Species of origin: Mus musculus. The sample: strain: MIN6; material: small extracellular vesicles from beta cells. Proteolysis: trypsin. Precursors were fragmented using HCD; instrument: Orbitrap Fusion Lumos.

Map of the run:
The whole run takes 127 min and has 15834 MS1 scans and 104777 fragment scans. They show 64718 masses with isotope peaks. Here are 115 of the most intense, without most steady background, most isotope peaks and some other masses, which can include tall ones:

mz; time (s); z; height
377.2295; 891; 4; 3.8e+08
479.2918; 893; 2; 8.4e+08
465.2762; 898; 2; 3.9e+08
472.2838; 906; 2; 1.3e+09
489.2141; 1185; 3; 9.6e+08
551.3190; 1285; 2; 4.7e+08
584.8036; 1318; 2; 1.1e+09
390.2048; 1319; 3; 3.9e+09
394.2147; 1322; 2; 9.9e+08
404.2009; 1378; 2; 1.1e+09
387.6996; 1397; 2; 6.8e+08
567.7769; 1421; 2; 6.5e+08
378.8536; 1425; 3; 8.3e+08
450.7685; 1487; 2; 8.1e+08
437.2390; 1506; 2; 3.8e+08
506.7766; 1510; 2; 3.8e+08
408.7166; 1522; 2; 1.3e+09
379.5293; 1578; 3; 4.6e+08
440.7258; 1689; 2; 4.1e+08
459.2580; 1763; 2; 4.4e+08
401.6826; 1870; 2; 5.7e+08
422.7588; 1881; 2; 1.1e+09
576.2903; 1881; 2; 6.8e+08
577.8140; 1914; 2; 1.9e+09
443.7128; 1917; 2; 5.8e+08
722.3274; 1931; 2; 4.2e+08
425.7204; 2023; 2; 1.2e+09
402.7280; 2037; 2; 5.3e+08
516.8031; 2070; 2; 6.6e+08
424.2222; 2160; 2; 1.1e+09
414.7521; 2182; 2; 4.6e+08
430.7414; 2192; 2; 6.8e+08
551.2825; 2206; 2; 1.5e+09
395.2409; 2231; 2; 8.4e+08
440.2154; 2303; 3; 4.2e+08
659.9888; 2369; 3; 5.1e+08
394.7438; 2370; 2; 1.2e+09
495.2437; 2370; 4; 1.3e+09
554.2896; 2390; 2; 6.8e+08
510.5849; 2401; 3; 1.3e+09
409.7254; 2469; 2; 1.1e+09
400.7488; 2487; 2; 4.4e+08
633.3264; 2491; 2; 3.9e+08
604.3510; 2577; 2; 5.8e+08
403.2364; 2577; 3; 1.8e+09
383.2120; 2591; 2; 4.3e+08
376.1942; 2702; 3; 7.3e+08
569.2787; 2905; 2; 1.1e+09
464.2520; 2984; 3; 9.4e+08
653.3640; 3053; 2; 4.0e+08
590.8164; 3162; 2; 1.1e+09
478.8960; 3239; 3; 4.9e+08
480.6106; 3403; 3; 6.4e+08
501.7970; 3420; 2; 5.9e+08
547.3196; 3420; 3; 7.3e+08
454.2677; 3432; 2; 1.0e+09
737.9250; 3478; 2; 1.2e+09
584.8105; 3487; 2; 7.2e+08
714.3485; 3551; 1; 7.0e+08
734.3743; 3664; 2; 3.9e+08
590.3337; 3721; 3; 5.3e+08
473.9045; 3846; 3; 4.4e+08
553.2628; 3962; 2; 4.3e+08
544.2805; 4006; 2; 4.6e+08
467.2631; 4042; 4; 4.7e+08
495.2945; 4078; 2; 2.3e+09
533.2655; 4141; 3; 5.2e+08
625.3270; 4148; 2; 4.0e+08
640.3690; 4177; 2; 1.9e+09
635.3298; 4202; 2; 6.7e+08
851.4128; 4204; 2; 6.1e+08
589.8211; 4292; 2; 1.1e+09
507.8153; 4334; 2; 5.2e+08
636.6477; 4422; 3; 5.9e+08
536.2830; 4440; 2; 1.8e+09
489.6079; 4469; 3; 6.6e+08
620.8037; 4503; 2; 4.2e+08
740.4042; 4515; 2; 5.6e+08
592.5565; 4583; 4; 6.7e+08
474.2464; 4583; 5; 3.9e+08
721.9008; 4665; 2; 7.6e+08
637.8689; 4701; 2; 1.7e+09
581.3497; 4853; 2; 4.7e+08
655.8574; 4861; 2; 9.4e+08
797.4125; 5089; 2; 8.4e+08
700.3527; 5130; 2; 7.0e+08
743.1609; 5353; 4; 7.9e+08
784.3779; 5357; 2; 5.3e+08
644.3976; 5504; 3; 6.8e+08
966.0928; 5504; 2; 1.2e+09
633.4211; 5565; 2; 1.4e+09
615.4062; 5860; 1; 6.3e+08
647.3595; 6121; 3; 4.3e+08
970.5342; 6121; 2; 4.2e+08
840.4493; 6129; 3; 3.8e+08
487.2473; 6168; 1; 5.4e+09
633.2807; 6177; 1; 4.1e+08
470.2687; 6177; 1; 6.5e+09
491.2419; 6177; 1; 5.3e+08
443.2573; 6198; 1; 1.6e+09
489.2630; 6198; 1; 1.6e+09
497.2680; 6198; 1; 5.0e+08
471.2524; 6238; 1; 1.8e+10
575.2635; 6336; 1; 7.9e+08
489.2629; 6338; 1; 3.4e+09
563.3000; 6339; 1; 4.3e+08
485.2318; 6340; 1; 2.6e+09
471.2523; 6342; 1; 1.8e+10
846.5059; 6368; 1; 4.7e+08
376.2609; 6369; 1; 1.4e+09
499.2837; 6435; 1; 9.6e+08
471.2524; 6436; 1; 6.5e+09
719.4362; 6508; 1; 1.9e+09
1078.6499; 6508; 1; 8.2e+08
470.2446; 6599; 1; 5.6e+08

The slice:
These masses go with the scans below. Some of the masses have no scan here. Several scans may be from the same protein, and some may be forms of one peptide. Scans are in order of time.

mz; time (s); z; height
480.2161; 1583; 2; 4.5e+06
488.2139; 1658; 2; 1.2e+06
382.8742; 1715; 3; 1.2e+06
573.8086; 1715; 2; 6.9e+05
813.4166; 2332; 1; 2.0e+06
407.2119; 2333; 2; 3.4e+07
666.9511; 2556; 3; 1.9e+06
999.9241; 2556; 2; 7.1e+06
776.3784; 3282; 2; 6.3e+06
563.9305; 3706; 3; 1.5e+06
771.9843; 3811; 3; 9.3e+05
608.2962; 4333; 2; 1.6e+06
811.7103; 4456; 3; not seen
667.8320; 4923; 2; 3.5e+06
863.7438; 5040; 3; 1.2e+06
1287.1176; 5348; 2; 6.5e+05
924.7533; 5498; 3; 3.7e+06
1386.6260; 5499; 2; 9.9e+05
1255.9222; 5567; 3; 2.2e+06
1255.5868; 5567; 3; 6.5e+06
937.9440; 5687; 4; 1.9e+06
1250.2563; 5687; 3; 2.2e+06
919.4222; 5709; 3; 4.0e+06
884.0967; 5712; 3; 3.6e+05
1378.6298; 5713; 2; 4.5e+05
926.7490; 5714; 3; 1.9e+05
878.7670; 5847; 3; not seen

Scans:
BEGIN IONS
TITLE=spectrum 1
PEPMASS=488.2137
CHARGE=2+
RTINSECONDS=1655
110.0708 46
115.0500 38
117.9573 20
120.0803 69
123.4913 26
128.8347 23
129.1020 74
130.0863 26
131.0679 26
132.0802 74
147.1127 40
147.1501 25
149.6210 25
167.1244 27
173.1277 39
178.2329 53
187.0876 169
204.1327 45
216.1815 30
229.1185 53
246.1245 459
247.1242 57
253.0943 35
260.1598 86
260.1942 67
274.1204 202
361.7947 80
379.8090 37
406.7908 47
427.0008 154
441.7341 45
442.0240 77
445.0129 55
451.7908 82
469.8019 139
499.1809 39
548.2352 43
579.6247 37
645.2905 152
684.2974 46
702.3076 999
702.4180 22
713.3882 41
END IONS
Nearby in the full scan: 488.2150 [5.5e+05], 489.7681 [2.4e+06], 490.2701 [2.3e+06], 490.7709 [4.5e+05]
Labelled peaks: 147.1127 y1 +K; 204.1327 y2 +G; 548.2352 y5 +NDD; 645.2905 y6 +P; 702.3076 y7 +G; 274.1204 b2 +SW; 129.1020 y1-H2O; 130.0863 y1-NH3; 684.2974 y7-H2O; 246.1245 a2; 499.1809 internal-PNDDG
First choice: SWGPNDDGK
Conf.: almost certain
Protein: Neuroendocrine convertase 1 (Pcsk1, P63239)

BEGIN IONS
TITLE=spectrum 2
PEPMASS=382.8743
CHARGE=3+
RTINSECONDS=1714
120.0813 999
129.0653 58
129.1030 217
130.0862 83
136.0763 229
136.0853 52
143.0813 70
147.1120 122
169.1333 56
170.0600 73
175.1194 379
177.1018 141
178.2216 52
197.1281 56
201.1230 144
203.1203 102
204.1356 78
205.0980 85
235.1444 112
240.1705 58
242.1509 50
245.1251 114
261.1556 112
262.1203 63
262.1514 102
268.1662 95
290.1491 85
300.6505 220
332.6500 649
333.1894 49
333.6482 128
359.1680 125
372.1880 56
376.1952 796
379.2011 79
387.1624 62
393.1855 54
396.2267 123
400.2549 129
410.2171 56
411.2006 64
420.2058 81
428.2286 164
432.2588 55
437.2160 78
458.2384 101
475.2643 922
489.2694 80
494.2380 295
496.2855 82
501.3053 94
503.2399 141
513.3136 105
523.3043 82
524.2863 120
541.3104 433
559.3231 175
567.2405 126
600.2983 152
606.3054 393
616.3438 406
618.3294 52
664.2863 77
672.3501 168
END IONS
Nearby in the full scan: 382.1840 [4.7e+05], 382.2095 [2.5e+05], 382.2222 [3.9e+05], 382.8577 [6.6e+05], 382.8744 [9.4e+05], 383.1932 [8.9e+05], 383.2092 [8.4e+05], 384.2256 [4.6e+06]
Labelled peaks: 175.1194 y1 +R; 262.1514 y2 +S; 376.1952 y3 +N; 475.2643 y4 +V; 606.3054 y5 +M; 428.2286 b5; 541.3104 b6 +L; 672.3501 b7 +M; 245.1251 y2-NH3; 359.1680 y3-NH3; 458.2384 y4-NH3; 177.1018 b4-H2O(2+); 410.2171 b5-H2O; 411.2006 b5-NH3; 523.3043 b6-H2O; 524.2863 b6-NH3; 513.3136 a6; 242.1509 internal-AGL
First choice: KNGAGLMVNSR
Conf.: almost certain
Protein: Neuroendocrine convertase 1 (Pcsk1, P63239)

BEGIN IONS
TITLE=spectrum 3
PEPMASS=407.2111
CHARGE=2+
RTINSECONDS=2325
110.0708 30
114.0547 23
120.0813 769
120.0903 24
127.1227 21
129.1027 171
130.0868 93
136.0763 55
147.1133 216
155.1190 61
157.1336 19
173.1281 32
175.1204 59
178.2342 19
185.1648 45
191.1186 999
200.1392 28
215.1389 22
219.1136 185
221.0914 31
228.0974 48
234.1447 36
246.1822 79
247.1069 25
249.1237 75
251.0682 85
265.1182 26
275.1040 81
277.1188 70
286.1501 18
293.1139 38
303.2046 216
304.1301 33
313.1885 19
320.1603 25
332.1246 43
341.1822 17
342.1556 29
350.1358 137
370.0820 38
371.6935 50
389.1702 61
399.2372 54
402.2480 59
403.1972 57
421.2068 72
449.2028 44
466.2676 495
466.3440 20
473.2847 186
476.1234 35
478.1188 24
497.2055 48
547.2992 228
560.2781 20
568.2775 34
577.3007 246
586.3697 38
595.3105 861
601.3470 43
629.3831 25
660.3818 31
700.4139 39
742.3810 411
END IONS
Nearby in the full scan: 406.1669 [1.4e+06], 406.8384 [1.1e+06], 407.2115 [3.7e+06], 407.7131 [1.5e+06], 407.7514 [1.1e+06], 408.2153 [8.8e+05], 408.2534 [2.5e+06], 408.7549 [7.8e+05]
Labelled peaks: 147.1133 y1 +K; 246.1822 y2 +V; 303.2046 y3 +G; 466.2676 y4 +Y; 595.3105 y5 +E; 742.3810 y6 +F; 371.6935 y6(2+); 219.1136 b2 +AF; 129.1027 y1-H2O; 130.0868 y1-NH3; 577.3007 y5-H2O; 191.1186 a2; 320.1603 a3; 221.0914 internal-YG; 249.1237 internal-FE-CO; 265.1182 internal-EY-CO; 275.1040 internal-EY-H2O; 277.1188 internal-FE; 293.1139 internal-EY; 332.1246 internal-EYG-H2O; 350.1358 internal-EYG; 449.2028 internal-EYGV; 497.2055 internal-FEYG; 120.0813 immonium F; 136.0763 immonium Y
First choice: AFEYGVK
Conf.: almost certain
Protein: Neuroendocrine convertase 1 (Pcsk1, P63239)

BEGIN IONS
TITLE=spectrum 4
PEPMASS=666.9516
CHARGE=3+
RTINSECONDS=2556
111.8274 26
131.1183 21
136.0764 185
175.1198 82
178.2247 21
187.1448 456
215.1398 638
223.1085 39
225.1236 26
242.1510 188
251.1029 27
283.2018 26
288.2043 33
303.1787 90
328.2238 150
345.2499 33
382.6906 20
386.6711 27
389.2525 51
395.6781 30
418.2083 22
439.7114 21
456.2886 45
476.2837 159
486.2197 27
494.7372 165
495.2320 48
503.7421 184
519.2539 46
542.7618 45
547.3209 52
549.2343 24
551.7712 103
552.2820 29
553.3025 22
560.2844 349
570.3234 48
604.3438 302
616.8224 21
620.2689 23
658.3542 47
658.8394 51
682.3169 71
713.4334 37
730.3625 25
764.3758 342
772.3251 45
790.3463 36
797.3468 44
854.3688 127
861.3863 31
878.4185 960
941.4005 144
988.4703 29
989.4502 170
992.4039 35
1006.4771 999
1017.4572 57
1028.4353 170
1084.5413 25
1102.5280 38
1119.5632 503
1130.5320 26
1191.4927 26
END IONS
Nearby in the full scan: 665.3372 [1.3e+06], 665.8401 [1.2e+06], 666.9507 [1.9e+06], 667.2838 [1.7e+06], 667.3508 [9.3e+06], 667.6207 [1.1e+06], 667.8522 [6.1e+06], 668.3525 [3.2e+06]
Labelled peaks: 175.1198 y1 +R; 303.1787 y2 +Q; 418.2083 y3 +D; 519.2539 y4 +T; 682.3169 y5 +Y; 797.3468 y6 +D; 854.3688 y7 +G; 941.4005 y8 +S; 1028.4353 y9 +S; 1191.4927 y10 +Y; 549.2343 b5; 620.2689 b6 +A; 790.3463 b8-H2O; 136.0764 immonium Y
First choice: C(+57.02)SSTLATSYSSGDYTDQR
Conf.: highly likely
Protein: Neuroendocrine convertase 1 (Pcsk1, P63239)
Likely co-fragmented peptide: TLIQNC(+57.02)GASTIR (2+, m/z 667.35): 215.1398 b2; 288.2043 y2; 328.2238 b3; 389.2525 y3; 476.2837 y4; 547.3209 y5; 570.3234 b5; 604.3438 y6; 730.3625 b6; 764.3758 y7; 878.4185 y8; 1006.4771 y9; 1119.5632 y10

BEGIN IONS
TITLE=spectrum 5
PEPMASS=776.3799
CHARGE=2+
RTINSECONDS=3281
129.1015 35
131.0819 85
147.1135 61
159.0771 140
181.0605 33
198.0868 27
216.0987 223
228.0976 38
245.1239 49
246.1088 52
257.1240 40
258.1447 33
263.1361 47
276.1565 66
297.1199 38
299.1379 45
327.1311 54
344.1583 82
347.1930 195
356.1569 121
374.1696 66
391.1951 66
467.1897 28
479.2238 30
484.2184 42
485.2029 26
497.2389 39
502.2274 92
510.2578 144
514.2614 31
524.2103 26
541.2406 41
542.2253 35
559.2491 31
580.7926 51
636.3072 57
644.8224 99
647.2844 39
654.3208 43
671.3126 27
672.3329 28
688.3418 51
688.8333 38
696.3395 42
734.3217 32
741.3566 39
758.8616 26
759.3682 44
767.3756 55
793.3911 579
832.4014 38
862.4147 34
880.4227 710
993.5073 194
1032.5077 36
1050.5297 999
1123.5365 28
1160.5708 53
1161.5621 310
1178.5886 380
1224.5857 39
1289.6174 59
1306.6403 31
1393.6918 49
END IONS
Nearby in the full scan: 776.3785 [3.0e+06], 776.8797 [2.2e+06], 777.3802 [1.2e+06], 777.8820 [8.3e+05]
Labelled peaks: 147.1135 y1 +K; 276.1565 y2 +E; 347.1930 y3 +A; 510.2578 y4 +Y; 696.3395 y5 +W; 793.3911 y6 +P; 880.4227 y7 +S; 993.5073 y8 +L; 1050.5297 y9 +G; 1178.5886 y10 +Q; 1306.6403 y11 +Q; 1393.6918 y12 +S; 159.0771 b2 +SA; 246.1088 b3 +S; 374.1696 b4 +Q; 502.2274 b5 +Q; 559.2491 b6 +G; 672.3329 b7 +L; 759.3682 b8 +S; 129.1015 y1-H2O; 258.1447 y2-H2O; 862.4147 y7-H2O; 1160.5708 y10-H2O; 1161.5621 y10-NH3; 580.7926 y10-H2O(2+); 1289.6174 y11-NH3; 644.8224 y11-H2O(2+); 688.3418 y12-H2O(2+); 688.8333 y12-NH3(2+); 228.0976 b3-H2O; 356.1569 b4-H2O; 484.2184 b5-H2O; 485.2029 b5-NH3; 541.2406 b6-H2O; 542.2253 b6-NH3; 654.3208 b7-H2O; 741.3566 b8-H2O; 131.0819 a2; 767.3756 precursor-H2O(2+); 198.0868 internal-SQ-H2O; 216.0987 internal-SQ; 257.1240 internal-QQ; 344.1583 internal-SQQ; 647.2844 internal-PWYAE
First choice: SASQQGLSPWYAEK
Conf.: almost certain
Protein: Neuroendocrine convertase 1 (Pcsk1, P63239)

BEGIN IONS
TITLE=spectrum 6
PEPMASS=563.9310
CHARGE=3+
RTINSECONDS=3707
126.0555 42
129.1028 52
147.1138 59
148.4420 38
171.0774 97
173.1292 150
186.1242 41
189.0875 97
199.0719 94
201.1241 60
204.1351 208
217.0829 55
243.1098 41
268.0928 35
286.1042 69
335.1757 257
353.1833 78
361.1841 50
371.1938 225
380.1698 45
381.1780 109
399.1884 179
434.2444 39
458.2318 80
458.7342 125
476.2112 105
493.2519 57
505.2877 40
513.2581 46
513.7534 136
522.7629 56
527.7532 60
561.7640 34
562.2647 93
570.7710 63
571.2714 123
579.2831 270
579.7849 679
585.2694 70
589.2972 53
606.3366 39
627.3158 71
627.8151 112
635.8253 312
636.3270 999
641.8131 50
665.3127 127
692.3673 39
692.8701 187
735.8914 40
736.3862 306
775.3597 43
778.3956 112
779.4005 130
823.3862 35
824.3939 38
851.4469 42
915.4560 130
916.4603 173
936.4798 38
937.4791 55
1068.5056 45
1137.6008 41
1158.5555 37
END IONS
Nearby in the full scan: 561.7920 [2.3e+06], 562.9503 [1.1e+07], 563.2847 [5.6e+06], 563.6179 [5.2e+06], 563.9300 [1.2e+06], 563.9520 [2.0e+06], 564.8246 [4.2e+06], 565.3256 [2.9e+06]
Labelled peaks: 361.1841 y3 +GER; 476.2112 y4 +D; 589.2972 y5 +I; 775.3597 y7 +DA
First choice: GTPVAQMTEDAIDGER
Conf.: more likely than not

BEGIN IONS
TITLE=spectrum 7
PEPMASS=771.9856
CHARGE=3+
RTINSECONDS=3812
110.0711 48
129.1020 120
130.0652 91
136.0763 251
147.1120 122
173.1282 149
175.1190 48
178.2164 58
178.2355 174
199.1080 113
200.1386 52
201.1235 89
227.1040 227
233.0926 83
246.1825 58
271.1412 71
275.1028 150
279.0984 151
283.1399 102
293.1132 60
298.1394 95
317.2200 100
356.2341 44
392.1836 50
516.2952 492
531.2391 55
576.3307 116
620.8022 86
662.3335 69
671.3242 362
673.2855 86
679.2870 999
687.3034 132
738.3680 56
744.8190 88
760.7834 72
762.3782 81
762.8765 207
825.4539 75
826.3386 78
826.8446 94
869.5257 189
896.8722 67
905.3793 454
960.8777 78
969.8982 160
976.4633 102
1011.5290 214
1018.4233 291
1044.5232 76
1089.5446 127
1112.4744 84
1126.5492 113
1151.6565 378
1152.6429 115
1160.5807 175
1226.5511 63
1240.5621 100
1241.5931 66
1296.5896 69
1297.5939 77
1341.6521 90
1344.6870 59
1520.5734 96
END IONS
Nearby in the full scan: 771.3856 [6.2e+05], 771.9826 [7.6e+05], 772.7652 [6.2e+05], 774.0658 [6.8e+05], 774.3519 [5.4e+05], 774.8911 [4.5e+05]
Labelled peaks: 175.1190 y1 +R; 516.2952 y4 +PFP; 1112.4744 y9; 687.3034 y11(2+) +FN; 744.8190 y12(2+) +D; 905.3793 y15(2+) +ASY; 969.8982 y16(2+) +E; 1018.4233 y17(2+) +P; 679.2870 y17(3+); 279.0984 b2 +YD; 826.3386 b7; 896.8722 y15-NH3(2+); 960.8777 y16-H2O(2+); 298.1394 internal-PEA; 110.0711 immonium H; 136.0763 immonium Y
First choice: YDPEASYDFNDNDHDPFPR
Conf.: highly likely
Protein: Neuroendocrine convertase 1 (Pcsk1, P63239)

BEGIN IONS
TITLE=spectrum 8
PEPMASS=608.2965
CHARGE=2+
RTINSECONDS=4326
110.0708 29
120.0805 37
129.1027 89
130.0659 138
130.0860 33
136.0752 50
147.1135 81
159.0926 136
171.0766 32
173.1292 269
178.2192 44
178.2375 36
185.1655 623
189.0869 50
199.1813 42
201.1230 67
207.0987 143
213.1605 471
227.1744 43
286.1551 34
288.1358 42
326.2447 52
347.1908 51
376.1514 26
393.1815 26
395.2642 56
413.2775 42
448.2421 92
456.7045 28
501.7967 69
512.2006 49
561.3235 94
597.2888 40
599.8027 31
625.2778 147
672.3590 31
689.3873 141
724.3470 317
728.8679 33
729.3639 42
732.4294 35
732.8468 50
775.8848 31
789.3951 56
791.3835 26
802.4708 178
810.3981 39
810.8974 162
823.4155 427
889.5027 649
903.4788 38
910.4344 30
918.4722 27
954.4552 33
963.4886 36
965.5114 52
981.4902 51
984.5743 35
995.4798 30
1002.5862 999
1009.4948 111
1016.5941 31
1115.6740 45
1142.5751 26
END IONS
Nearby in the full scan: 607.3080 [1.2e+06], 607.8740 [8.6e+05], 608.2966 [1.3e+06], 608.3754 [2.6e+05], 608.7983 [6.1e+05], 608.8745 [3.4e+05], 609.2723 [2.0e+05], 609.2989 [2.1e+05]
Labelled peaks: 207.0987 y2 +TS; 393.1815 y3 +W; 625.2778 b5; 724.3470 b6 +V; 823.4155 b7 +V; 1009.4948 b8 +W; 189.0869 y2-H2O; 110.0708 immonium H; 159.0926 immonium W
First choice: DMQHLVVWTS
Conf.: almost certain
Protein: Neuroendocrine convertase 1 (Pcsk1, P63239)

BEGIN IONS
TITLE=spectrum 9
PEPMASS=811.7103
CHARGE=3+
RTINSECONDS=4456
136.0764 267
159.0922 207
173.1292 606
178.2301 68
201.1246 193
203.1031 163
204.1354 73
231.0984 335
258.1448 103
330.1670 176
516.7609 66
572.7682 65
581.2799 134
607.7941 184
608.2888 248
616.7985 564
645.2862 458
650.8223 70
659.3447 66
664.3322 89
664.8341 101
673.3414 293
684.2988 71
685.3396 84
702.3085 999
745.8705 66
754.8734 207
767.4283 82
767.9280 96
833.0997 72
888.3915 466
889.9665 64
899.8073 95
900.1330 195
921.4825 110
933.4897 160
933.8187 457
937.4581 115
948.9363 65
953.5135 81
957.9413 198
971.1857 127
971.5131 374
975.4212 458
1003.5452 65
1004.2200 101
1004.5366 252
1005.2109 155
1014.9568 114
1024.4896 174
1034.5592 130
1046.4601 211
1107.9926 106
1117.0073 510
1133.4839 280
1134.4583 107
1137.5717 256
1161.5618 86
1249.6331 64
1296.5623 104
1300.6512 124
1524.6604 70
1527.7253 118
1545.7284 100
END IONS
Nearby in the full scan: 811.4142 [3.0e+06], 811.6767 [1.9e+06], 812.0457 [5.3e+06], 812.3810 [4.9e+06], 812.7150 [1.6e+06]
Against scan 1, the neutral mass is about 1457.70 Da heavier. The peaks in common include scan 1's y2, y6 and y7.
Labelled peaks: 204.1354 y2 +GK; 645.2862 y6; 702.3085 y7 +G; 888.3915 y8 +W; 975.4212 y9 +S; 1046.4601 y10 +A; 1133.4839 y11 +S; 1296.5623 y12 +Y; 1524.6604 y14 +DI; 957.9413 y18(2+); 1014.9568 y19(2+) +N; 1117.0073 y21(2+) +GF; 201.1246 b2 +SI; 258.1448 b3 +G; 673.3414 b7; 1024.4896 b10 +HVD; 1137.5717 b11 +I; 1300.6512 b12 +Y; 650.8223 b12(2+); 1545.7284 b15 +SAS; 684.2988 y7-H2O; 948.9363 y18-H2O(2+); 1107.9926 y21-H2O(2+); 685.3396 b13-H2O(2+); 1527.7253 b15-H2O; 173.1292 a2; 136.0764 immonium Y; 159.0922 immonium W
First choice: SIGFNPGHVDIYSASWGPNDDGK
Conf.: almost certain
Protein: Neuroendocrine convertase 1 (Pcsk1, P63239)

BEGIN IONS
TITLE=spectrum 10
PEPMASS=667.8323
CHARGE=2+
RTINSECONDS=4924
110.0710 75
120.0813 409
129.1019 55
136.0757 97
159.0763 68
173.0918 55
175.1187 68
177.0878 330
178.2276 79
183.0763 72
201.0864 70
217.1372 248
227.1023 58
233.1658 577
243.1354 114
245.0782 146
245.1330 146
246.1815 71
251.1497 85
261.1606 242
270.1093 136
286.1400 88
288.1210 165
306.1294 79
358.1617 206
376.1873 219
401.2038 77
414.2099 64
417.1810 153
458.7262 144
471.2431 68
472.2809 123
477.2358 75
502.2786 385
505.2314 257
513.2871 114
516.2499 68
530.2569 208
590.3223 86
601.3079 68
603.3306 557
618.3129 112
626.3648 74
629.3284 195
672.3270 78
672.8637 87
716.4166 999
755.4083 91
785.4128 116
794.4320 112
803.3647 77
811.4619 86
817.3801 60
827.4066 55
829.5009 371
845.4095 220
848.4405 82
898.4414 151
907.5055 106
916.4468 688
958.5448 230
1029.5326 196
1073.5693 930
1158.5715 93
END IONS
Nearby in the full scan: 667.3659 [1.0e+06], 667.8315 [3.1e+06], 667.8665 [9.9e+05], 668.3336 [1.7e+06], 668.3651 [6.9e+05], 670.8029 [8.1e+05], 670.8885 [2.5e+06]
Labelled peaks: 177.0878 y2 +AS; 306.1294 y3 +E; 245.1330 b2 +ML; 417.1810 b4 +DG; 629.3284 b6 +IV; 845.4095 b8 +TD; 916.4468 b9 +A; 1029.5326 b10 +I; 1158.5715 b11 +E; 159.0763 y2-H2O; 288.1210 y3-H2O; 401.2038 y4-H2O; 827.4066 b8-H2O; 898.4414 b9-H2O; 217.1372 a2; 286.1400 internal-LDG
First choice: MLDGIVTDAIEAS
Conf.: almost certain
Protein: Neuroendocrine convertase 1 (Pcsk1, P63239)

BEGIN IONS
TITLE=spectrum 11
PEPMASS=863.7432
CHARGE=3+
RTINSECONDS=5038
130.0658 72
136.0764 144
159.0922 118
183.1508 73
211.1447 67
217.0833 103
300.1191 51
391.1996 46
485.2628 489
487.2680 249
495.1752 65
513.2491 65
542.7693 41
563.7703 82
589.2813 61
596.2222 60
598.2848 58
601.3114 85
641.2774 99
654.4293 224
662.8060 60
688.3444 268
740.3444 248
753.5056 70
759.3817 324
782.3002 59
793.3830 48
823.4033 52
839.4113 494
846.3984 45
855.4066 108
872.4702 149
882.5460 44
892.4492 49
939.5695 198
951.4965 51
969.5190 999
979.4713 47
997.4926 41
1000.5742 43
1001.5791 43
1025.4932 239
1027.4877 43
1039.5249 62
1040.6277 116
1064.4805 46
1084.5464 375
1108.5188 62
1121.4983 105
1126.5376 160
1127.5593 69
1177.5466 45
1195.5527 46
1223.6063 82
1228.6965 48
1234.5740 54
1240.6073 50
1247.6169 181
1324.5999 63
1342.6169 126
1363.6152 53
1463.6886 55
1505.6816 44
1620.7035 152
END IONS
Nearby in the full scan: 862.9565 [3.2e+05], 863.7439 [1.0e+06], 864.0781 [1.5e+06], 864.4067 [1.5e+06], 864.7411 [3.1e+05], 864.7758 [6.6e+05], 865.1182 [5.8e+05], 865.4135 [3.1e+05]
Labelled peaks: 487.2680 y4; 601.3114 y5 +N; 688.3444 y6 +S; 759.3817 y7 +A; 872.4702 y8 +L; 969.5190 y9 +P; 485.2628 y9(2+); 1084.5464 y10 +D; 1247.6169 y11 +Y; 1463.6886 y13 +SE; 641.2774 b5; 740.3444 b6 +V; 839.4113 b7 +V; 1025.4932 b8 +W; 513.2491 b8(2+); 1126.5376 b9 +T; 563.7703 b9(2+); 1342.6169 b11 +SE; 1505.6816 b12 +Y; 1620.7035 b13 +D; 1108.5188 b9-H2O; 1195.5527 b10-H2O; 598.2848 b10-H2O(2+); 1324.5999 b11-H2O; 662.8060 b11-H2O(2+); 997.4926 a8; 183.1508 internal-PL-CO; 211.1447 internal-PL; 217.0833 internal-SE; 495.1752 internal-SEYD; 136.0764 immonium Y; 159.0922 immonium W
First choice: DM(+15.99)QHLVVWTSEYDPLASNPGWK
Conf.: almost certain
Protein: Neuroendocrine convertase 1 (Pcsk1, P63239)

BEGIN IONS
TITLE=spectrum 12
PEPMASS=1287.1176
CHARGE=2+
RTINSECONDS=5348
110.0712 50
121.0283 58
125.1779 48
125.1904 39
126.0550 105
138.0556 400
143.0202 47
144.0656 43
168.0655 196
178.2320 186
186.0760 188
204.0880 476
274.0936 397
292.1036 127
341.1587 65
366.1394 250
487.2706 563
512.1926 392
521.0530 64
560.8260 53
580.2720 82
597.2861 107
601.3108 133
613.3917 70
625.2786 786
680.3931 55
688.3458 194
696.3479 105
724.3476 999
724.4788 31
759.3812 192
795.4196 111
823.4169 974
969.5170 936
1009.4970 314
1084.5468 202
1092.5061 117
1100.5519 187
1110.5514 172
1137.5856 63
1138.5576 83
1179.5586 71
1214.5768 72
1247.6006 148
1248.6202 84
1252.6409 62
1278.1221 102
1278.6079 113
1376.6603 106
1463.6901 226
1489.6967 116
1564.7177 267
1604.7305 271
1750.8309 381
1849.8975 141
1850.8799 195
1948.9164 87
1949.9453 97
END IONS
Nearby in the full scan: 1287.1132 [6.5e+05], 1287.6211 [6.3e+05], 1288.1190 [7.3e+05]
Against scan 11, the neutral mass is about 15.99 Da lighter. Recurring here: scan 11's y4, y5, y6, y7, y9, y10, y11 and y13. Moved by the same mass: scan 11's b5 to 625.2786, b6 to 724.3476, b7 to 823.4169, b8 to 1009.4970, b9 to 1110.5514.
Labelled peaks: 487.2706 y4; 601.3108 y5 +N; 688.3458 y6 +S; 759.3812 y7 +A; 969.5170 y9 +PL; 1084.5468 y10 +D; 1247.6006 y11 +Y; 1376.6603 y12 +E; 1463.6901 y13 +S; 1564.7177 y14 +T; 1750.8309 y15 +W; 1849.8975 y16 +V; 1948.9164 y17 +V; 512.1926 b4; 625.2786 b5 +L; 724.3476 b6 +V; 823.4169 b7 +V; 1009.4970 b8 +W; 1110.5514 b9 +T; 1489.6967 b12 +SEY; 1604.7305 b13 +D; 1092.5061 b19(2+); 1179.5586 b10-H2O; 597.2861 a5; 696.3479 a6; 795.4196 a7; 1278.1221 precursor-H2O(2+); 1278.6079 precursor-NH3(2+); 110.0712 immonium H
First choice: DMQHLVVWTSEYDPLASNPGWK
Conf.: almost certain
Protein: Neuroendocrine convertase 1 (Pcsk1, P63239)

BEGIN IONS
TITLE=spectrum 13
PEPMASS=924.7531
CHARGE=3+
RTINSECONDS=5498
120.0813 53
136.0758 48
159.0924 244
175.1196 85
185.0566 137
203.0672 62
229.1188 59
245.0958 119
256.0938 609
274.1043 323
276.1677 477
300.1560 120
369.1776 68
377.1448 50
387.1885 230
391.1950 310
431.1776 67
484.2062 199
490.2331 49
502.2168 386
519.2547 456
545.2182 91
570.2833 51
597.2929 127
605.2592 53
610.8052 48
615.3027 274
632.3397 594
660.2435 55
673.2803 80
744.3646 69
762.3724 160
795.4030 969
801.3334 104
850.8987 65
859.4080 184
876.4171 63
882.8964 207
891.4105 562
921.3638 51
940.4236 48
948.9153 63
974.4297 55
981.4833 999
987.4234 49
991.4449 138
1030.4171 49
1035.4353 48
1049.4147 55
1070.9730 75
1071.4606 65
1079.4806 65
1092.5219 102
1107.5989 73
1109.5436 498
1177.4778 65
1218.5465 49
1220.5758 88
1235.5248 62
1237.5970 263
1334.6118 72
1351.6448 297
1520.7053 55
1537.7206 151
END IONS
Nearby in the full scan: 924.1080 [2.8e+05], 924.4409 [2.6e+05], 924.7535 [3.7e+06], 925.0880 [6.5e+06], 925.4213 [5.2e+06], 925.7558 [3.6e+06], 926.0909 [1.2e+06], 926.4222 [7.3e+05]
Labelled peaks: 175.1196 y1 +R; 276.1677 y2 +T; 391.1950 y3 +D; 519.2547 y4 +Q; 632.3397 y5 +L; 795.4030 y6 +Y; 981.4833 y7 +W; 1109.5436 y8 +Q; 1237.5970 y9 +Q; 1351.6448 y10 +N; 1537.7206 y11 +W; 891.4105 y13(2+) +PM(+15.99); 948.9153 y14(2+) +D; 1079.4806 y16(2+) +FN; 203.0672 b2 +DS; 274.1043 b3 +A; 387.1885 b4 +L; 502.2168 b5 +D; 615.3027 b6 +L; 762.3724 b7 +F; 876.4171 b8 +N; 991.4449 b9 +D; 1235.5248 b11 +PM(+15.99); 1092.5219 y8-NH3; 1220.5758 y9-NH3; 1334.6118 y10-NH3; 1520.7053 y11-NH3; 859.4080 y13-CH4SO(2+); 882.8964 y13-NH3(2+); 1070.9730 y16-NH3(2+); 185.0566 b2-H2O; 256.0938 b3-H2O; 369.1776 b4-H2O; 484.2062 b5-H2O; 597.2929 b6-H2O; 744.3646 b7-H2O; 1071.4606 b10-NH3; 229.1188 internal-LD; 245.0958 internal-PM(+15.99); 300.1560 internal-ALD; 377.1448 internal-FND; 431.1776 internal-PM(+15.99)W; 490.2331 internal-DLFN; 545.2182 internal-PM(+15.99)WN; 673.2803 internal-PM(+15.99)WNQ; 801.3334 internal-PM(+15.99)WNQQ; 120.0813 immonium F; 136.0758 immonium Y; 159.0924 immonium W
First choice: DSALDLFNDPM(+15.99)WNQQWYLQDTR
Conf.: almost certain
Protein: Neuroendocrine convertase 1 (Pcsk1, P63239)

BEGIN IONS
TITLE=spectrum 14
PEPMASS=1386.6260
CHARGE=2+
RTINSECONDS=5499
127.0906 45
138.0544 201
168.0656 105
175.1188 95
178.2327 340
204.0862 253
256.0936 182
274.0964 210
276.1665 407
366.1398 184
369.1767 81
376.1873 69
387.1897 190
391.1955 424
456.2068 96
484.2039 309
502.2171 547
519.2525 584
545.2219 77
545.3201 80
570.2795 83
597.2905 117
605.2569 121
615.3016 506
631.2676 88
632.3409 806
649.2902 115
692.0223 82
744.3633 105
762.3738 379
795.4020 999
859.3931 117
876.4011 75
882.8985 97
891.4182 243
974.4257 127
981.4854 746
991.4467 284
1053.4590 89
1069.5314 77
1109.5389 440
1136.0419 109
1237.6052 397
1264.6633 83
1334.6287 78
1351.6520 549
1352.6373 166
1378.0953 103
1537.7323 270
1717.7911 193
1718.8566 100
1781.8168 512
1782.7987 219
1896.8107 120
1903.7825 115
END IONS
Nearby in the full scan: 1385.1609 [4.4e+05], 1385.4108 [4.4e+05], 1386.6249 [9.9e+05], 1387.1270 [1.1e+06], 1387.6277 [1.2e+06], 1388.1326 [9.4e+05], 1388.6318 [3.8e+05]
The same neutral mass as scan 13, in a different charge state and at about the same time. The peaks in common include that scan's y5, y6, y7, y8, y9, y10, y11 and y13(2+).
Labelled peaks: 175.1188 y1 +R; 276.1665 y2 +T; 391.1955 y3 +D; 519.2525 y4 +Q; 632.3409 y5 +L; 795.4020 y6 +Y; 981.4854 y7 +W; 1109.5389 y8 +Q; 1237.6052 y9 +Q; 1351.6520 y10 +N; 1537.7323 y11 +W; 1781.8168 y13 +PM(+15.99); 891.4182 y13(2+); 1896.8107 y14 +D; 1136.0419 y17(2+) +LFN; 387.1897 b4; 502.2171 b5 +D; 615.3016 b6 +L; 762.3738 b7 +F; 876.4011 b8 +N; 991.4467 b9 +D; 1334.6287 y10-NH3; 882.8985 y13-NH3(2+); 256.0936 b3-H2O; 369.1767 b4-H2O; 484.2039 b5-H2O; 597.2905 b6-H2O; 744.3633 b7-H2O; 859.3931 b8-NH3; 974.4257 b9-NH3; 1378.0953 precursor-NH3(2+); 376.1873 internal-DLF; 545.2219 internal-PM(+15.99)WN
First choice: DSALDLFNDPM(+15.99)WNQQWYLQDTR
Conf.: almost certain
Protein: Neuroendocrine convertase 1 (Pcsk1, P63239)

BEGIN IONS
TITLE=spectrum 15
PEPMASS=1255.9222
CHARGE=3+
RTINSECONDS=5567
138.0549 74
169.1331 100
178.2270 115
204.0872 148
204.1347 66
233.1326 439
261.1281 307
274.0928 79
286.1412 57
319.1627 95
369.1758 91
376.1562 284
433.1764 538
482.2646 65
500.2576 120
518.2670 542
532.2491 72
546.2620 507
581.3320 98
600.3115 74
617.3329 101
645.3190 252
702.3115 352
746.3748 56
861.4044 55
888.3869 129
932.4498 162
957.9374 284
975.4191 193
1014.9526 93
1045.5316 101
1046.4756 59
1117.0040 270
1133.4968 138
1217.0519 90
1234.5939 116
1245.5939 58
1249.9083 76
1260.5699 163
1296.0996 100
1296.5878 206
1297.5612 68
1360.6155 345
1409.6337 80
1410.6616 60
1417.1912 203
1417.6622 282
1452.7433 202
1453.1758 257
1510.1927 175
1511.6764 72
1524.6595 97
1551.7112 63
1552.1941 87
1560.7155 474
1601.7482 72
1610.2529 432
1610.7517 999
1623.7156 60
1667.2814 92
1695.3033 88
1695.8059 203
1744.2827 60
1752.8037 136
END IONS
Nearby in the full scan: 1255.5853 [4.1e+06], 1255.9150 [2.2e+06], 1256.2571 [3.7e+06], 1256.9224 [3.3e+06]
Labelled peaks: 204.1347 y2 +GK; 319.1627 y3 +D; 702.3115 y7; 888.3869 y8 +W; 975.4191 y9 +S; 1133.4968 y11 +SA; 1409.6337 y13 +IY; 1524.6595 y14 +D; 1623.7156 y15 +V; 957.9374 y18(2+) +PGH; 1014.9526 y19(2+) +N; 1117.0040 y21(2+) +GF; 1217.0519 y23(2+) +SI; 1260.5699 y24(2+) +S; 1296.0996 y25(2+) +A; 1360.6155 y26(2+) +E; 1510.1927 y29(2+) +DAI; 1610.2529 y31(2+) +VT; 1695.3033 y33(2+) +GI; 1752.8037 y34(2+) +D; 261.1281 b2 +M(+15.99)L; 376.1562 b3 +D; 433.1764 b4 +G; 546.2620 b5 +I; 645.3190 b6 +V; 746.3748 b7 +T; 861.4044 b8 +D; 932.4498 b9 +A; 1045.5316 b10 +I; 1245.5939 b12 +EA; 1560.7155 b30(2+); 1601.7482 y31-NH3(2+); 1744.2827 y34-NH3(2+); 369.1758 b4-CH4SO; 482.2646 b5-CH4SO; 581.3320 b6-CH4SO; 1551.7112 b30-H2O(2+); 233.1326 a2; 518.2670 a5; 617.3329 a6; 1249.9083 precursor-NH3(3+); 286.1412 internal-LDG; 1610.7517 y31(2+) 13C; 1695.8059 y33(2+) 13C
First choice: M(+15.99)LDGIVTDAIEASSIGFNPGHVDIYSASWGPNDDGK picked at isotope +1
Conf.: almost certain
Protein: Neuroendocrine convertase 1 (Pcsk1, P63239)

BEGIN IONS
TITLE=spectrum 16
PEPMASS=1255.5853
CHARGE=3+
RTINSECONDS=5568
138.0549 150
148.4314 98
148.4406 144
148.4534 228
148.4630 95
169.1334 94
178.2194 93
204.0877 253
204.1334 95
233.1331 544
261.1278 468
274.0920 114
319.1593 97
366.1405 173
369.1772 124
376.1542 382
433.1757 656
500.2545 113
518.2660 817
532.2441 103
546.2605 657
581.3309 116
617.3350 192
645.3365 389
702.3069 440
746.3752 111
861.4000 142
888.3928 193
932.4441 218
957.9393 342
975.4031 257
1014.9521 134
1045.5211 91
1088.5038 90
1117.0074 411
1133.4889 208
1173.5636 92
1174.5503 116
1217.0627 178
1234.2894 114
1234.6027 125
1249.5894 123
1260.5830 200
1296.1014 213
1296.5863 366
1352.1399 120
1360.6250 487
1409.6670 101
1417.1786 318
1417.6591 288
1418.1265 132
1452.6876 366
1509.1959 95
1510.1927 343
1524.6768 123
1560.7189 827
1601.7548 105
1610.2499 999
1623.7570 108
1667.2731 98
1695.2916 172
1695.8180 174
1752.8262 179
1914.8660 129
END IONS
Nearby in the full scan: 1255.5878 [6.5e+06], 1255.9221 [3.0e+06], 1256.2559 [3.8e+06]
Compared with scan 9, this peptide measures about 1331.62 Da heavier. Shared peaks include that scan's y7, y8, y9, y11, y14, y18(2+), y19(2+) and y21(2+).
Labelled peaks: 204.1334 y2 +GK; 319.1593 y3 +D; 702.3069 y7; 888.3928 y8 +W; 975.4031 y9 +S; 1133.4889 y11 +SA; 1524.6768 y14 +DIY; 1623.7570 y15 +V; 1914.8660 y18 +PGH; 957.9393 y18(2+); 1014.9521 y19(2+) +N; 1088.5038 y20(2+) +F; 1117.0074 y21(2+) +G; 1173.5636 y22(2+) +I; 1217.0627 y23(2+) +S; 1260.5830 y24(2+) +S; 1296.1014 y25(2+) +A; 1360.6250 y26(2+) +E; 1417.1786 y27(2+) +I; 1452.6876 y28(2+) +A; 1510.1927 y29(2+) +D; 1610.2499 y31(2+) +VT; 1695.2916 y33(2+) +GI; 1752.8262 y34(2+) +D; 261.1278 b2 +M(+15.99)L; 376.1542 b3 +D; 433.1757 b4 +G; 546.2605 b5 +I; 645.3365 b6 +V; 746.3752 b7 +T; 861.4000 b8 +D; 932.4441 b9 +A; 1045.5211 b10 +I; 1174.5503 b11 +E; 1560.7189 b30(2+); 1601.7548 y31-NH3(2+); 369.1772 b4-CH4SO; 581.3309 b6-CH4SO; 233.1331 a2; 518.2660 a5; 617.3350 a6; 1249.5894 precursor-H2O(3+)
First choice: M(+15.99)LDGIVTDAIEASSIGFNPGHVDIYSASWGPNDDGK
Conf.: almost certain
Protein: Neuroendocrine convertase 1 (Pcsk1, P63239)

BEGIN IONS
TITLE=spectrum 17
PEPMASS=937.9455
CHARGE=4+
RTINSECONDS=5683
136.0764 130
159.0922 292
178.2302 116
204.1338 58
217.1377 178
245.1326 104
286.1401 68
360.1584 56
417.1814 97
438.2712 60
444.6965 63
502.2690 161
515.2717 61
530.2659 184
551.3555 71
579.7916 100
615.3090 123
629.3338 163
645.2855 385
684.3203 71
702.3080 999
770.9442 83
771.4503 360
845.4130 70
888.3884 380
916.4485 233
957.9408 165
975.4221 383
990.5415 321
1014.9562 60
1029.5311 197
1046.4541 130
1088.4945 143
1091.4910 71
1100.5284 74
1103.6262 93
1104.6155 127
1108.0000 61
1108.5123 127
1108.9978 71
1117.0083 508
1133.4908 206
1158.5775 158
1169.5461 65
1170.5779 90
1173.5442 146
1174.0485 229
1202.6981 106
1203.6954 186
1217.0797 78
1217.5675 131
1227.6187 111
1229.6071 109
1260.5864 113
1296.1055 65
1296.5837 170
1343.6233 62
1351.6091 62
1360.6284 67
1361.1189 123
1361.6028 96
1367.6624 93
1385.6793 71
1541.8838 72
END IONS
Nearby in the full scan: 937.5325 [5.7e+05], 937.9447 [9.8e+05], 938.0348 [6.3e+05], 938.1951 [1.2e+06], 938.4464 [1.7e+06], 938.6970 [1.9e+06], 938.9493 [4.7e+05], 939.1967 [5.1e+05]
Compared with scan 16, the neutral mass is about 15.98 Da lighter. Shared peaks include scan 16's y19(2+), y20(2+), y21(2+), y22(2+), y23(2+), y24(2+), y25(2+) and y26(2+). Moved by the same mass: scan 16's b5 to 530.2659, b8 to 845.4130, b9 to 916.4485, b10 to 1029.5311, b11 to 1158.5775.
Labelled peaks: 204.1338 y2 +GK; 645.2855 y6; 702.3080 y7 +G; 888.3884 y8 +W; 444.6965 y8(2+); 975.4221 y9 +S; 1046.4541 y10 +A; 1133.4908 y11 +S; 957.9408 y18(2+); 1014.9562 y19(2+) +N; 1088.4945 y20(2+) +F; 1117.0083 y21(2+) +G; 1173.5442 y22(2+) +I; 1217.0797 y23(2+) +S; 1260.5864 y24(2+) +S; 1296.1055 y25(2+) +A; 1360.6284 y26(2+) +E; 245.1326 b2 +ML; 360.1584 b3 +D; 417.1814 b4 +G; 530.2659 b5 +I; 629.3338 b6 +V; 845.4130 b8 +TD; 916.4485 b9 +A; 1029.5311 b10 +I; 1158.5775 b11 +E; 1229.6071 b12 +A; 1170.5779 b23(2+); 1108.0000 y21-H2O(2+); 1351.6091 y26-H2O(2+); 1385.6793 b14-H2O; 1343.6233 b26-NH3(2+); 217.1377 a2; 502.2690 a5; 286.1401 internal-LDG; 136.0764 immonium Y; 159.0922 immonium W; 1174.0485 y22(2+) 13C; 1361.1189 y26(2+) 13C
First choice: MLDGIVTDAIEASSIGFNPGHVDIYSASWGPNDDGK
Conf.: almost certain
Protein: Neuroendocrine convertase 1 (Pcsk1, P63239)

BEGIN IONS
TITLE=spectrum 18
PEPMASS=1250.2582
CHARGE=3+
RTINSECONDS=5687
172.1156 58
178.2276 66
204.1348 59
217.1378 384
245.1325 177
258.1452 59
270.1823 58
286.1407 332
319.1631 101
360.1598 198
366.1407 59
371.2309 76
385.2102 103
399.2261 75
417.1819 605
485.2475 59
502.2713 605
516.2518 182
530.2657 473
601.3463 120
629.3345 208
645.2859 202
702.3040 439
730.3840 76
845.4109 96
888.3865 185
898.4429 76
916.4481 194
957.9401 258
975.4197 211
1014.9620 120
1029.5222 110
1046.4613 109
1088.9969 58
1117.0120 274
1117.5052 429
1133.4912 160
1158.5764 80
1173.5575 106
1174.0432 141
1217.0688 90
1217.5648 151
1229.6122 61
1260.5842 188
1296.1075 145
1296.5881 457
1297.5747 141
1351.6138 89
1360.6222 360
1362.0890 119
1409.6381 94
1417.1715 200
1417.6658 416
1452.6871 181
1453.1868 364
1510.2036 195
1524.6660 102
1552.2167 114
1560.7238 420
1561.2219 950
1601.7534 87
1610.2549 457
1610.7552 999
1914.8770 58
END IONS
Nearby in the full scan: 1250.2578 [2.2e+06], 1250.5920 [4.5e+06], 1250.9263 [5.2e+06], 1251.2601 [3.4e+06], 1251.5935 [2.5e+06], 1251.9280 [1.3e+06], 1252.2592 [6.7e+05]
The same neutral mass as scan 17, at another charge and at about the same time. The peaks in common include that scan's y18(2+), y19(2+), y21(2+), y22(2+), y23(2+), y24(2+), y25(2+) and y26(2+).
Labelled peaks: 204.1348 y2 +GK; 319.1631 y3 +D; 645.2859 y6 +PND; 702.3040 y7 +G; 888.3865 y8 +W; 975.4197 y9 +S; 1046.4613 y10 +A; 1133.4912 y11 +S; 1409.6381 y13 +IY; 1524.6660 y14 +D; 1914.8770 y18; 957.9401 y18(2+); 1014.9620 y19(2+) +N; 1117.0120 y21(2+) +GF; 1173.5575 y22(2+) +I; 1217.0688 y23(2+) +S; 1260.5842 y24(2+) +S; 1296.1075 y25(2+) +A; 1360.6222 y26(2+) +E; 1417.1715 y27(2+) +I; 1452.6871 y28(2+) +A; 1510.2036 y29(2+) +D; 1560.7238 y30(2+) +T; 1610.2549 y31(2+) +V; 245.1325 b2 +ML; 360.1598 b3 +D; 417.1819 b4 +G; 530.2657 b5 +I; 629.3345 b6 +V; 730.3840 b7 +T; 845.4109 b8 +D; 916.4481 b9 +A; 1029.5222 b10 +I; 1158.5764 b11 +E; 1229.6122 b12 +A; 1351.6138 y26-H2O(2+); 1552.2167 y30-NH3(2+); 1601.7534 y31-NH3(2+); 898.4429 b9-H2O; 217.1378 a2; 502.2713 a5; 258.1452 internal-SIG; 270.1823 internal-GIV; 286.1407 internal-LDG; 371.2309 internal-GIVT; 385.2102 internal-DGIV; 399.2261 internal-LDGI; 1117.5052 y21(2+) 13C; 1217.5648 y23(2+) 13C; 1417.6658 y27(2+) 13C; 1453.1868 y28(2+) 13C; 1561.2219 y30(2+) 13C; 1610.7552 y31(2+) 13C
First choice: MLDGIVTDAIEASSIGFNPGHVDIYSASWGPNDDGK
Conf.: almost certain
Protein: Neuroendocrine convertase 1 (Pcsk1, P63239)

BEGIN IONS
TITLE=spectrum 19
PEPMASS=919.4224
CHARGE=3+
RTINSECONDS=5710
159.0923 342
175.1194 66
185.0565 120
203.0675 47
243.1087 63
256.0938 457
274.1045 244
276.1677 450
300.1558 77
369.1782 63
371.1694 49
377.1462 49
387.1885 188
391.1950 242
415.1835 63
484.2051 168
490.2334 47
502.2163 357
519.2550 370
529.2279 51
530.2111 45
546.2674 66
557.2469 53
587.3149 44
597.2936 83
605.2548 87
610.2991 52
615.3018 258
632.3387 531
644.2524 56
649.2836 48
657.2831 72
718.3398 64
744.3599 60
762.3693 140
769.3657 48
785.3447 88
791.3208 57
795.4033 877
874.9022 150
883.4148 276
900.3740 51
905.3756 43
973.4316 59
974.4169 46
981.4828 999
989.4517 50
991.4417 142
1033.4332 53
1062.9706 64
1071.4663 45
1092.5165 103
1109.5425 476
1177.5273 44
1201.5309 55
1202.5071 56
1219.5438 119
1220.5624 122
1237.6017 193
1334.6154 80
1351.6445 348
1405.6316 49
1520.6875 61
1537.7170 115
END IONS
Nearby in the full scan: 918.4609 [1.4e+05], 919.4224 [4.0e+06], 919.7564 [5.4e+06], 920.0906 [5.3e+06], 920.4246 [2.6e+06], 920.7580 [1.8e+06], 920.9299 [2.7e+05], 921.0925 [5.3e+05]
Compared with scan 14, the neutral mass is about 15.99 Da lighter. The peaks in common include scan 14's y4, y5, y6, y7, y8, y9, y10 and y11. Moved by the same mass, divided by the ion's charge: that scan's y13(2+) to 883.4148.
Labelled peaks: 175.1194 y1 +R; 276.1677 y2 +T; 391.1950 y3 +D; 519.2550 y4 +Q; 632.3387 y5 +L; 795.4033 y6 +Y; 981.4828 y7 +W; 1109.5425 y8 +Q; 1237.6017 y9 +Q; 1351.6445 y10 +N; 1537.7170 y11 +W; 769.3657 y11(2+); 883.4148 y13(2+) +PM; 203.0675 b2 +DS; 274.1045 b3 +A; 387.1885 b4 +L; 502.2163 b5 +D; 615.3018 b6 +L; 762.3693 b7 +F; 991.4417 b9 +ND; 1219.5438 b11 +PM; 1092.5165 y8-NH3; 546.2674 y8-H2O(2+); 610.2991 y9-H2O(2+); 1334.6154 y10-NH3; 1520.6875 y11-NH3; 874.9022 y13-NH3(2+); 1062.9706 y16-NH3(2+); 185.0565 b2-H2O; 256.0938 b3-H2O; 369.1782 b4-H2O; 484.2051 b5-H2O; 597.2936 b6-H2O; 744.3599 b7-H2O; 973.4316 b9-H2O; 974.4169 b9-NH3; 1201.5309 b11-H2O; 1202.5071 b11-NH3; 243.1087 internal-NQ; 300.1558 internal-ALD; 371.1694 internal-NQQ; 377.1462 internal-FND; 415.1835 internal-PMW; 490.2334 internal-DLFN; 529.2279 internal-PMWN; 530.2111 internal-DPMW; 557.2469 internal-WNQQ; 657.2831 internal-PMWNQ; 785.3447 internal-PMWNQQ; 159.0923 immonium W
First choice: DSALDLFNDPMWNQQWYLQDTR
Conf.: almost certain
Protein: Neuroendocrine convertase 1 (Pcsk1, P63239)

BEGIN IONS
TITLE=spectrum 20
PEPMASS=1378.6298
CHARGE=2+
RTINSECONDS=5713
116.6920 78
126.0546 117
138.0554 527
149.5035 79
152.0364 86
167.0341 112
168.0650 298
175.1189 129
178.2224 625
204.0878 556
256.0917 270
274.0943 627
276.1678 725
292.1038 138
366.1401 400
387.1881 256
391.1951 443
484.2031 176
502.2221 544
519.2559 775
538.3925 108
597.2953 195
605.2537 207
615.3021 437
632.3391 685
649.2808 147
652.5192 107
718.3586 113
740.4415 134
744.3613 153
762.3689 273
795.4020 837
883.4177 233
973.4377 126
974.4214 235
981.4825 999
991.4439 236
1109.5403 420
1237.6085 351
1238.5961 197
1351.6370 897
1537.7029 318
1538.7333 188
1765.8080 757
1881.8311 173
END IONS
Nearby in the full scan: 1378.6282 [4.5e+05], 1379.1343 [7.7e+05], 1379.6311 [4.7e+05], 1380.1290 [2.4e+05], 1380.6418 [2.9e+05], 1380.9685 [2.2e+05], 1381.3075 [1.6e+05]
Same neutral mass as scan 19, in a different charge state and at about the same time. Shared peaks include scan 19's y5, y6, y7, y8, y9, y10, y11 and y13(2+).
Labelled peaks: 175.1189 y1 +R; 276.1678 y2 +T; 391.1951 y3 +D; 519.2559 y4 +Q; 632.3391 y5 +L; 795.4020 y6 +Y; 981.4825 y7 +W; 1109.5403 y8 +Q; 1237.6085 y9 +Q; 1351.6370 y10 +N; 1537.7029 y11 +W; 1765.8080 y13 +PM; 883.4177 y13(2+); 387.1881 b4; 502.2221 b5 +D; 615.3021 b6 +L; 762.3689 b7 +F; 991.4439 b9 +ND; 256.0917 b3-H2O; 484.2031 b5-H2O; 597.2953 b6-H2O; 744.3613 b7-H2O; 973.4377 b9-H2O; 974.4214 b9-NH3
First choice: DSALDLFNDPMWNQQWYLQDTR
Conf.: almost certain
Protein: Neuroendocrine convertase 1 (Pcsk1, P63239)

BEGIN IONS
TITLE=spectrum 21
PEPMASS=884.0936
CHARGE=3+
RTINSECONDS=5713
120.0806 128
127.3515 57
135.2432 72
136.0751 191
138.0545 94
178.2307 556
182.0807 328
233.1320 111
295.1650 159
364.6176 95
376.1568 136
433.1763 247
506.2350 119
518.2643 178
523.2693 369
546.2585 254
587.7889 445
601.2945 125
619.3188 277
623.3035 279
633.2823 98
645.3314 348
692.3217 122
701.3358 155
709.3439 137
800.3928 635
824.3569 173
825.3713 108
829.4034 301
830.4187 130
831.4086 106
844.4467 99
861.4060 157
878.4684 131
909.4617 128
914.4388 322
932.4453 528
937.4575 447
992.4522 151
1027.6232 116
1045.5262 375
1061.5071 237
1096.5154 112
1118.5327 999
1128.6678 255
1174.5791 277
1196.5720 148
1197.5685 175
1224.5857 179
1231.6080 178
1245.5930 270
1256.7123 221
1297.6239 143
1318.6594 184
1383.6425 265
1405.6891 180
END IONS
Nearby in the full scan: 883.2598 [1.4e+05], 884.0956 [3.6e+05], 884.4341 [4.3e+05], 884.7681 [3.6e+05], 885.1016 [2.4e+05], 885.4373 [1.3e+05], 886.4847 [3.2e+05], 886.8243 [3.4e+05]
Relative to scan 16, this peptide measures about 1114.48 Da lighter. Recurring here: that scan's b3, b4, b5, b6, b8, b9 and b10. Shifted by that mass: that scan's y18 to 800.3928 (y7 here).
Labelled peaks: 182.0807 y1 +Y; 295.1650 y2 +I; 800.3928 y7; 914.4388 y8 +N; 1061.5071 y9 +F; 1118.5327 y10 +G; 1231.6080 y11 +I; 1318.6594 y12 +S; 1405.6891 y13 +S; 376.1568 b3 +M(+15.99)LD; 433.1763 b4 +G; 546.2585 b5 +I; 645.3314 b6 +V; 861.4060 b8 +TD; 932.4453 b9 +A; 1045.5262 b10 +I; 1174.5791 b11 +E; 1245.5930 b12 +A; 233.1320 a2; 518.2643 a5; 506.2350 internal-PGHVD; 619.3188 internal-PGHVDI; 120.0806 immonium F; 136.0751 immonium Y
First choice: M(+15.99)LDGIVTDAIEASSIGFNPGHVDIY
Conf.: almost certain
Protein: Neuroendocrine convertase 1 (Pcsk1, P63239)

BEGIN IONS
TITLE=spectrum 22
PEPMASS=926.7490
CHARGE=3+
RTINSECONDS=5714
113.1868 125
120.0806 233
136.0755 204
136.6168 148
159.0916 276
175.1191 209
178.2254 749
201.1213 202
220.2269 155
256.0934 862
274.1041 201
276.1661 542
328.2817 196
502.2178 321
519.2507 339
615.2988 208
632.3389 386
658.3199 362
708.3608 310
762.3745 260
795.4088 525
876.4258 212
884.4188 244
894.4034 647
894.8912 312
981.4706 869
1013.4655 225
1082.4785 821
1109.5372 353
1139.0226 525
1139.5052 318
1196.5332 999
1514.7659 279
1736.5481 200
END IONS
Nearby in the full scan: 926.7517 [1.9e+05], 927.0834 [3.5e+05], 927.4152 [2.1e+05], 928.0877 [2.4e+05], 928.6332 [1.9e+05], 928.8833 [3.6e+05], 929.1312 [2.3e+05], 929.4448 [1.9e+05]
Against scan 19, this peptide measures about 21.98 Da heavier. The peaks in common include that scan's b7, y1, y2, y4, y5, y6, y7 and y8.
Labelled peaks: 175.1191 y1 +R; 276.1661 y2 +T; 519.2507 y4 +QD; 632.3389 y5 +L; 795.4088 y6 +Y; 981.4706 y7 +W; 1109.5372 y8 +Q; 1082.4785 y16(2+); 1139.0226 y17(2+) +L; 1196.5332 y18(2+) +D; 274.1041 b3 +DSA; 502.2178 b5 +LD; 615.2988 b6 +L; 762.3745 b7 +F; 876.4258 b8 +N; 256.0934 b3-H2O; 120.0806 immonium F; 136.0755 immonium Y; 159.0916 immonium W
First choice: DSALDLFNDPMWNQQWYLQDTR with a sodium ion in place of a proton (+21.982 Da) (unlocalised)
Conf.: highly likely
Protein: Neuroendocrine convertase 1 (Pcsk1, P63239)

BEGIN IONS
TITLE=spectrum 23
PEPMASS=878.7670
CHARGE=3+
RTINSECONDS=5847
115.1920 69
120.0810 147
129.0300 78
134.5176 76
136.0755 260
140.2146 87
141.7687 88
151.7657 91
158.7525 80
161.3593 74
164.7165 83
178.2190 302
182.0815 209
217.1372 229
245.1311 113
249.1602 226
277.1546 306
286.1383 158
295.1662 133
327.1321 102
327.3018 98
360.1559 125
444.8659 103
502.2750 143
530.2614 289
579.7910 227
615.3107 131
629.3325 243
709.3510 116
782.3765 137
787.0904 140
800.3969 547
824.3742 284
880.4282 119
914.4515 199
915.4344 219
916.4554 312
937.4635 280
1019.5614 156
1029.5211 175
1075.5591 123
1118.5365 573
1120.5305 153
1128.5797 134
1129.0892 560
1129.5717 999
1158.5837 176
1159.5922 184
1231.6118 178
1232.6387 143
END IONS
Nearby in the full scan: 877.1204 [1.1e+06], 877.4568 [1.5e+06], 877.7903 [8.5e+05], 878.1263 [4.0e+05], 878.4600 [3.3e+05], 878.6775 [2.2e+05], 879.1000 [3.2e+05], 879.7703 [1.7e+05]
Relative to scan 21, the neutral mass is about 15.98 Da lighter. Recurring here: scan 21's y1, y2, y7, y8, y10 and y11. Moved by the same mass: scan 21's b9 to 916.4554, b11 to 1158.5837.
Labelled peaks: 182.0815 y1 +Y; 295.1662 y2 +I; 800.3969 y7; 914.4515 y8 +N; 1118.5365 y10 +GF; 1231.6118 y11 +I; 245.1311 b2 +ML; 360.1559 b3 +D; 530.2614 b5 +GI; 629.3325 b6 +V; 916.4554 b9 +TDA; 1029.5211 b10 +I; 1158.5837 b11 +E; 277.1546 y2-H2O; 782.3765 y7-H2O; 1129.5717 y22-NH3(2+); 217.1372 a2; 286.1383 internal-LDG; 120.0810 immonium F; 136.0755 immonium Y; 1159.5922 b11 13C
First choice: MLDGIVTDAIEASSIGFNPGHVDIY
Conf.: almost certain
Protein: Neuroendocrine convertase 1 (Pcsk1, P63239)

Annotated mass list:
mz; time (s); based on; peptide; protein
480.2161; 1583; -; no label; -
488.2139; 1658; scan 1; SWGPNDDGK; Pcsk1
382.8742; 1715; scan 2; KNGAGLMVNSR; Pcsk1
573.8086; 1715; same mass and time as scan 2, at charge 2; KNGAGLMVNSR; Pcsk1
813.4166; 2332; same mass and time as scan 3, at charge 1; AFEYGVK; Pcsk1
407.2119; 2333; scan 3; AFEYGVK; Pcsk1
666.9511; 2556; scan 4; C(+57.02)SSTLATSYSSGDYTDQR; Pcsk1
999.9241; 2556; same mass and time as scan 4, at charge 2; C(+57.02)SSTLATSYSSGDYTDQR; Pcsk1
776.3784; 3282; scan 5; SASQQGLSPWYAEK; Pcsk1
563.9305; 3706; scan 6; GTPVAQMTEDAIDGER (uncertain); -
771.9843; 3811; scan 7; YDPEASYDFNDNDHDPFPR; Pcsk1
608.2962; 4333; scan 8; DMQHLVVWTS; Pcsk1
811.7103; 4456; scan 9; SIGFNPGHVDIYSASWGPNDDGK; Pcsk1
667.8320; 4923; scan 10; MLDGIVTDAIEAS; Pcsk1
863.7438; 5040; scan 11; DM(+15.99)QHLVVWTSEYDPLASNPGWK; Pcsk1
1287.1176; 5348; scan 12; DMQHLVVWTSEYDPLASNPGWK; Pcsk1
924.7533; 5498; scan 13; DSALDLFNDPM(+15.99)WNQQWYLQDTR; Pcsk1
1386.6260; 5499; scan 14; DSALDLFNDPM(+15.99)WNQQWYLQDTR; Pcsk1
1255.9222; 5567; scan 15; M(+15.99)LDGIVTDAIEASSIGFNPGHVDIYSASWGPNDDGK picked at isotope +1; Pcsk1
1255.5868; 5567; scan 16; M(+15.99)LDGIVTDAIEASSIGFNPGHVDIYSASWGPNDDGK; Pcsk1
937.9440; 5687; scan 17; MLDGIVTDAIEASSIGFNPGHVDIYSASWGPNDDGK; Pcsk1
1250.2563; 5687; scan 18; MLDGIVTDAIEASSIGFNPGHVDIYSASWGPNDDGK; Pcsk1
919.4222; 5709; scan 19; DSALDLFNDPMWNQQWYLQDTR; Pcsk1
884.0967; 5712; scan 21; M(+15.99)LDGIVTDAIEASSIGFNPGHVDIY; Pcsk1
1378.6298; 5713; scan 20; DSALDLFNDPMWNQQWYLQDTR; Pcsk1
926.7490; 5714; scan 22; DSALDLFNDPMWNQQWYLQDTR + a sodium ion in place of a proton (+21.982 Da) (site open); Pcsk1
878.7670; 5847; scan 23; MLDGIVTDAIEASSIGFNPGHVDIY; Pcsk1

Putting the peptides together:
- Scans 1, 2, 3, 4, 5, 7, 8, 9, 10, 11, 12, 13, 14, 15, 16, 17, 18, 19, 20, 21, 22 and 23: 13 peptides of Neuroendocrine convertase 1 (Pcsk1, P63239). These scans cover residues 115-136, 181-199, 240-275, 287-293, 333-364 and 406-438 of its 753 residues.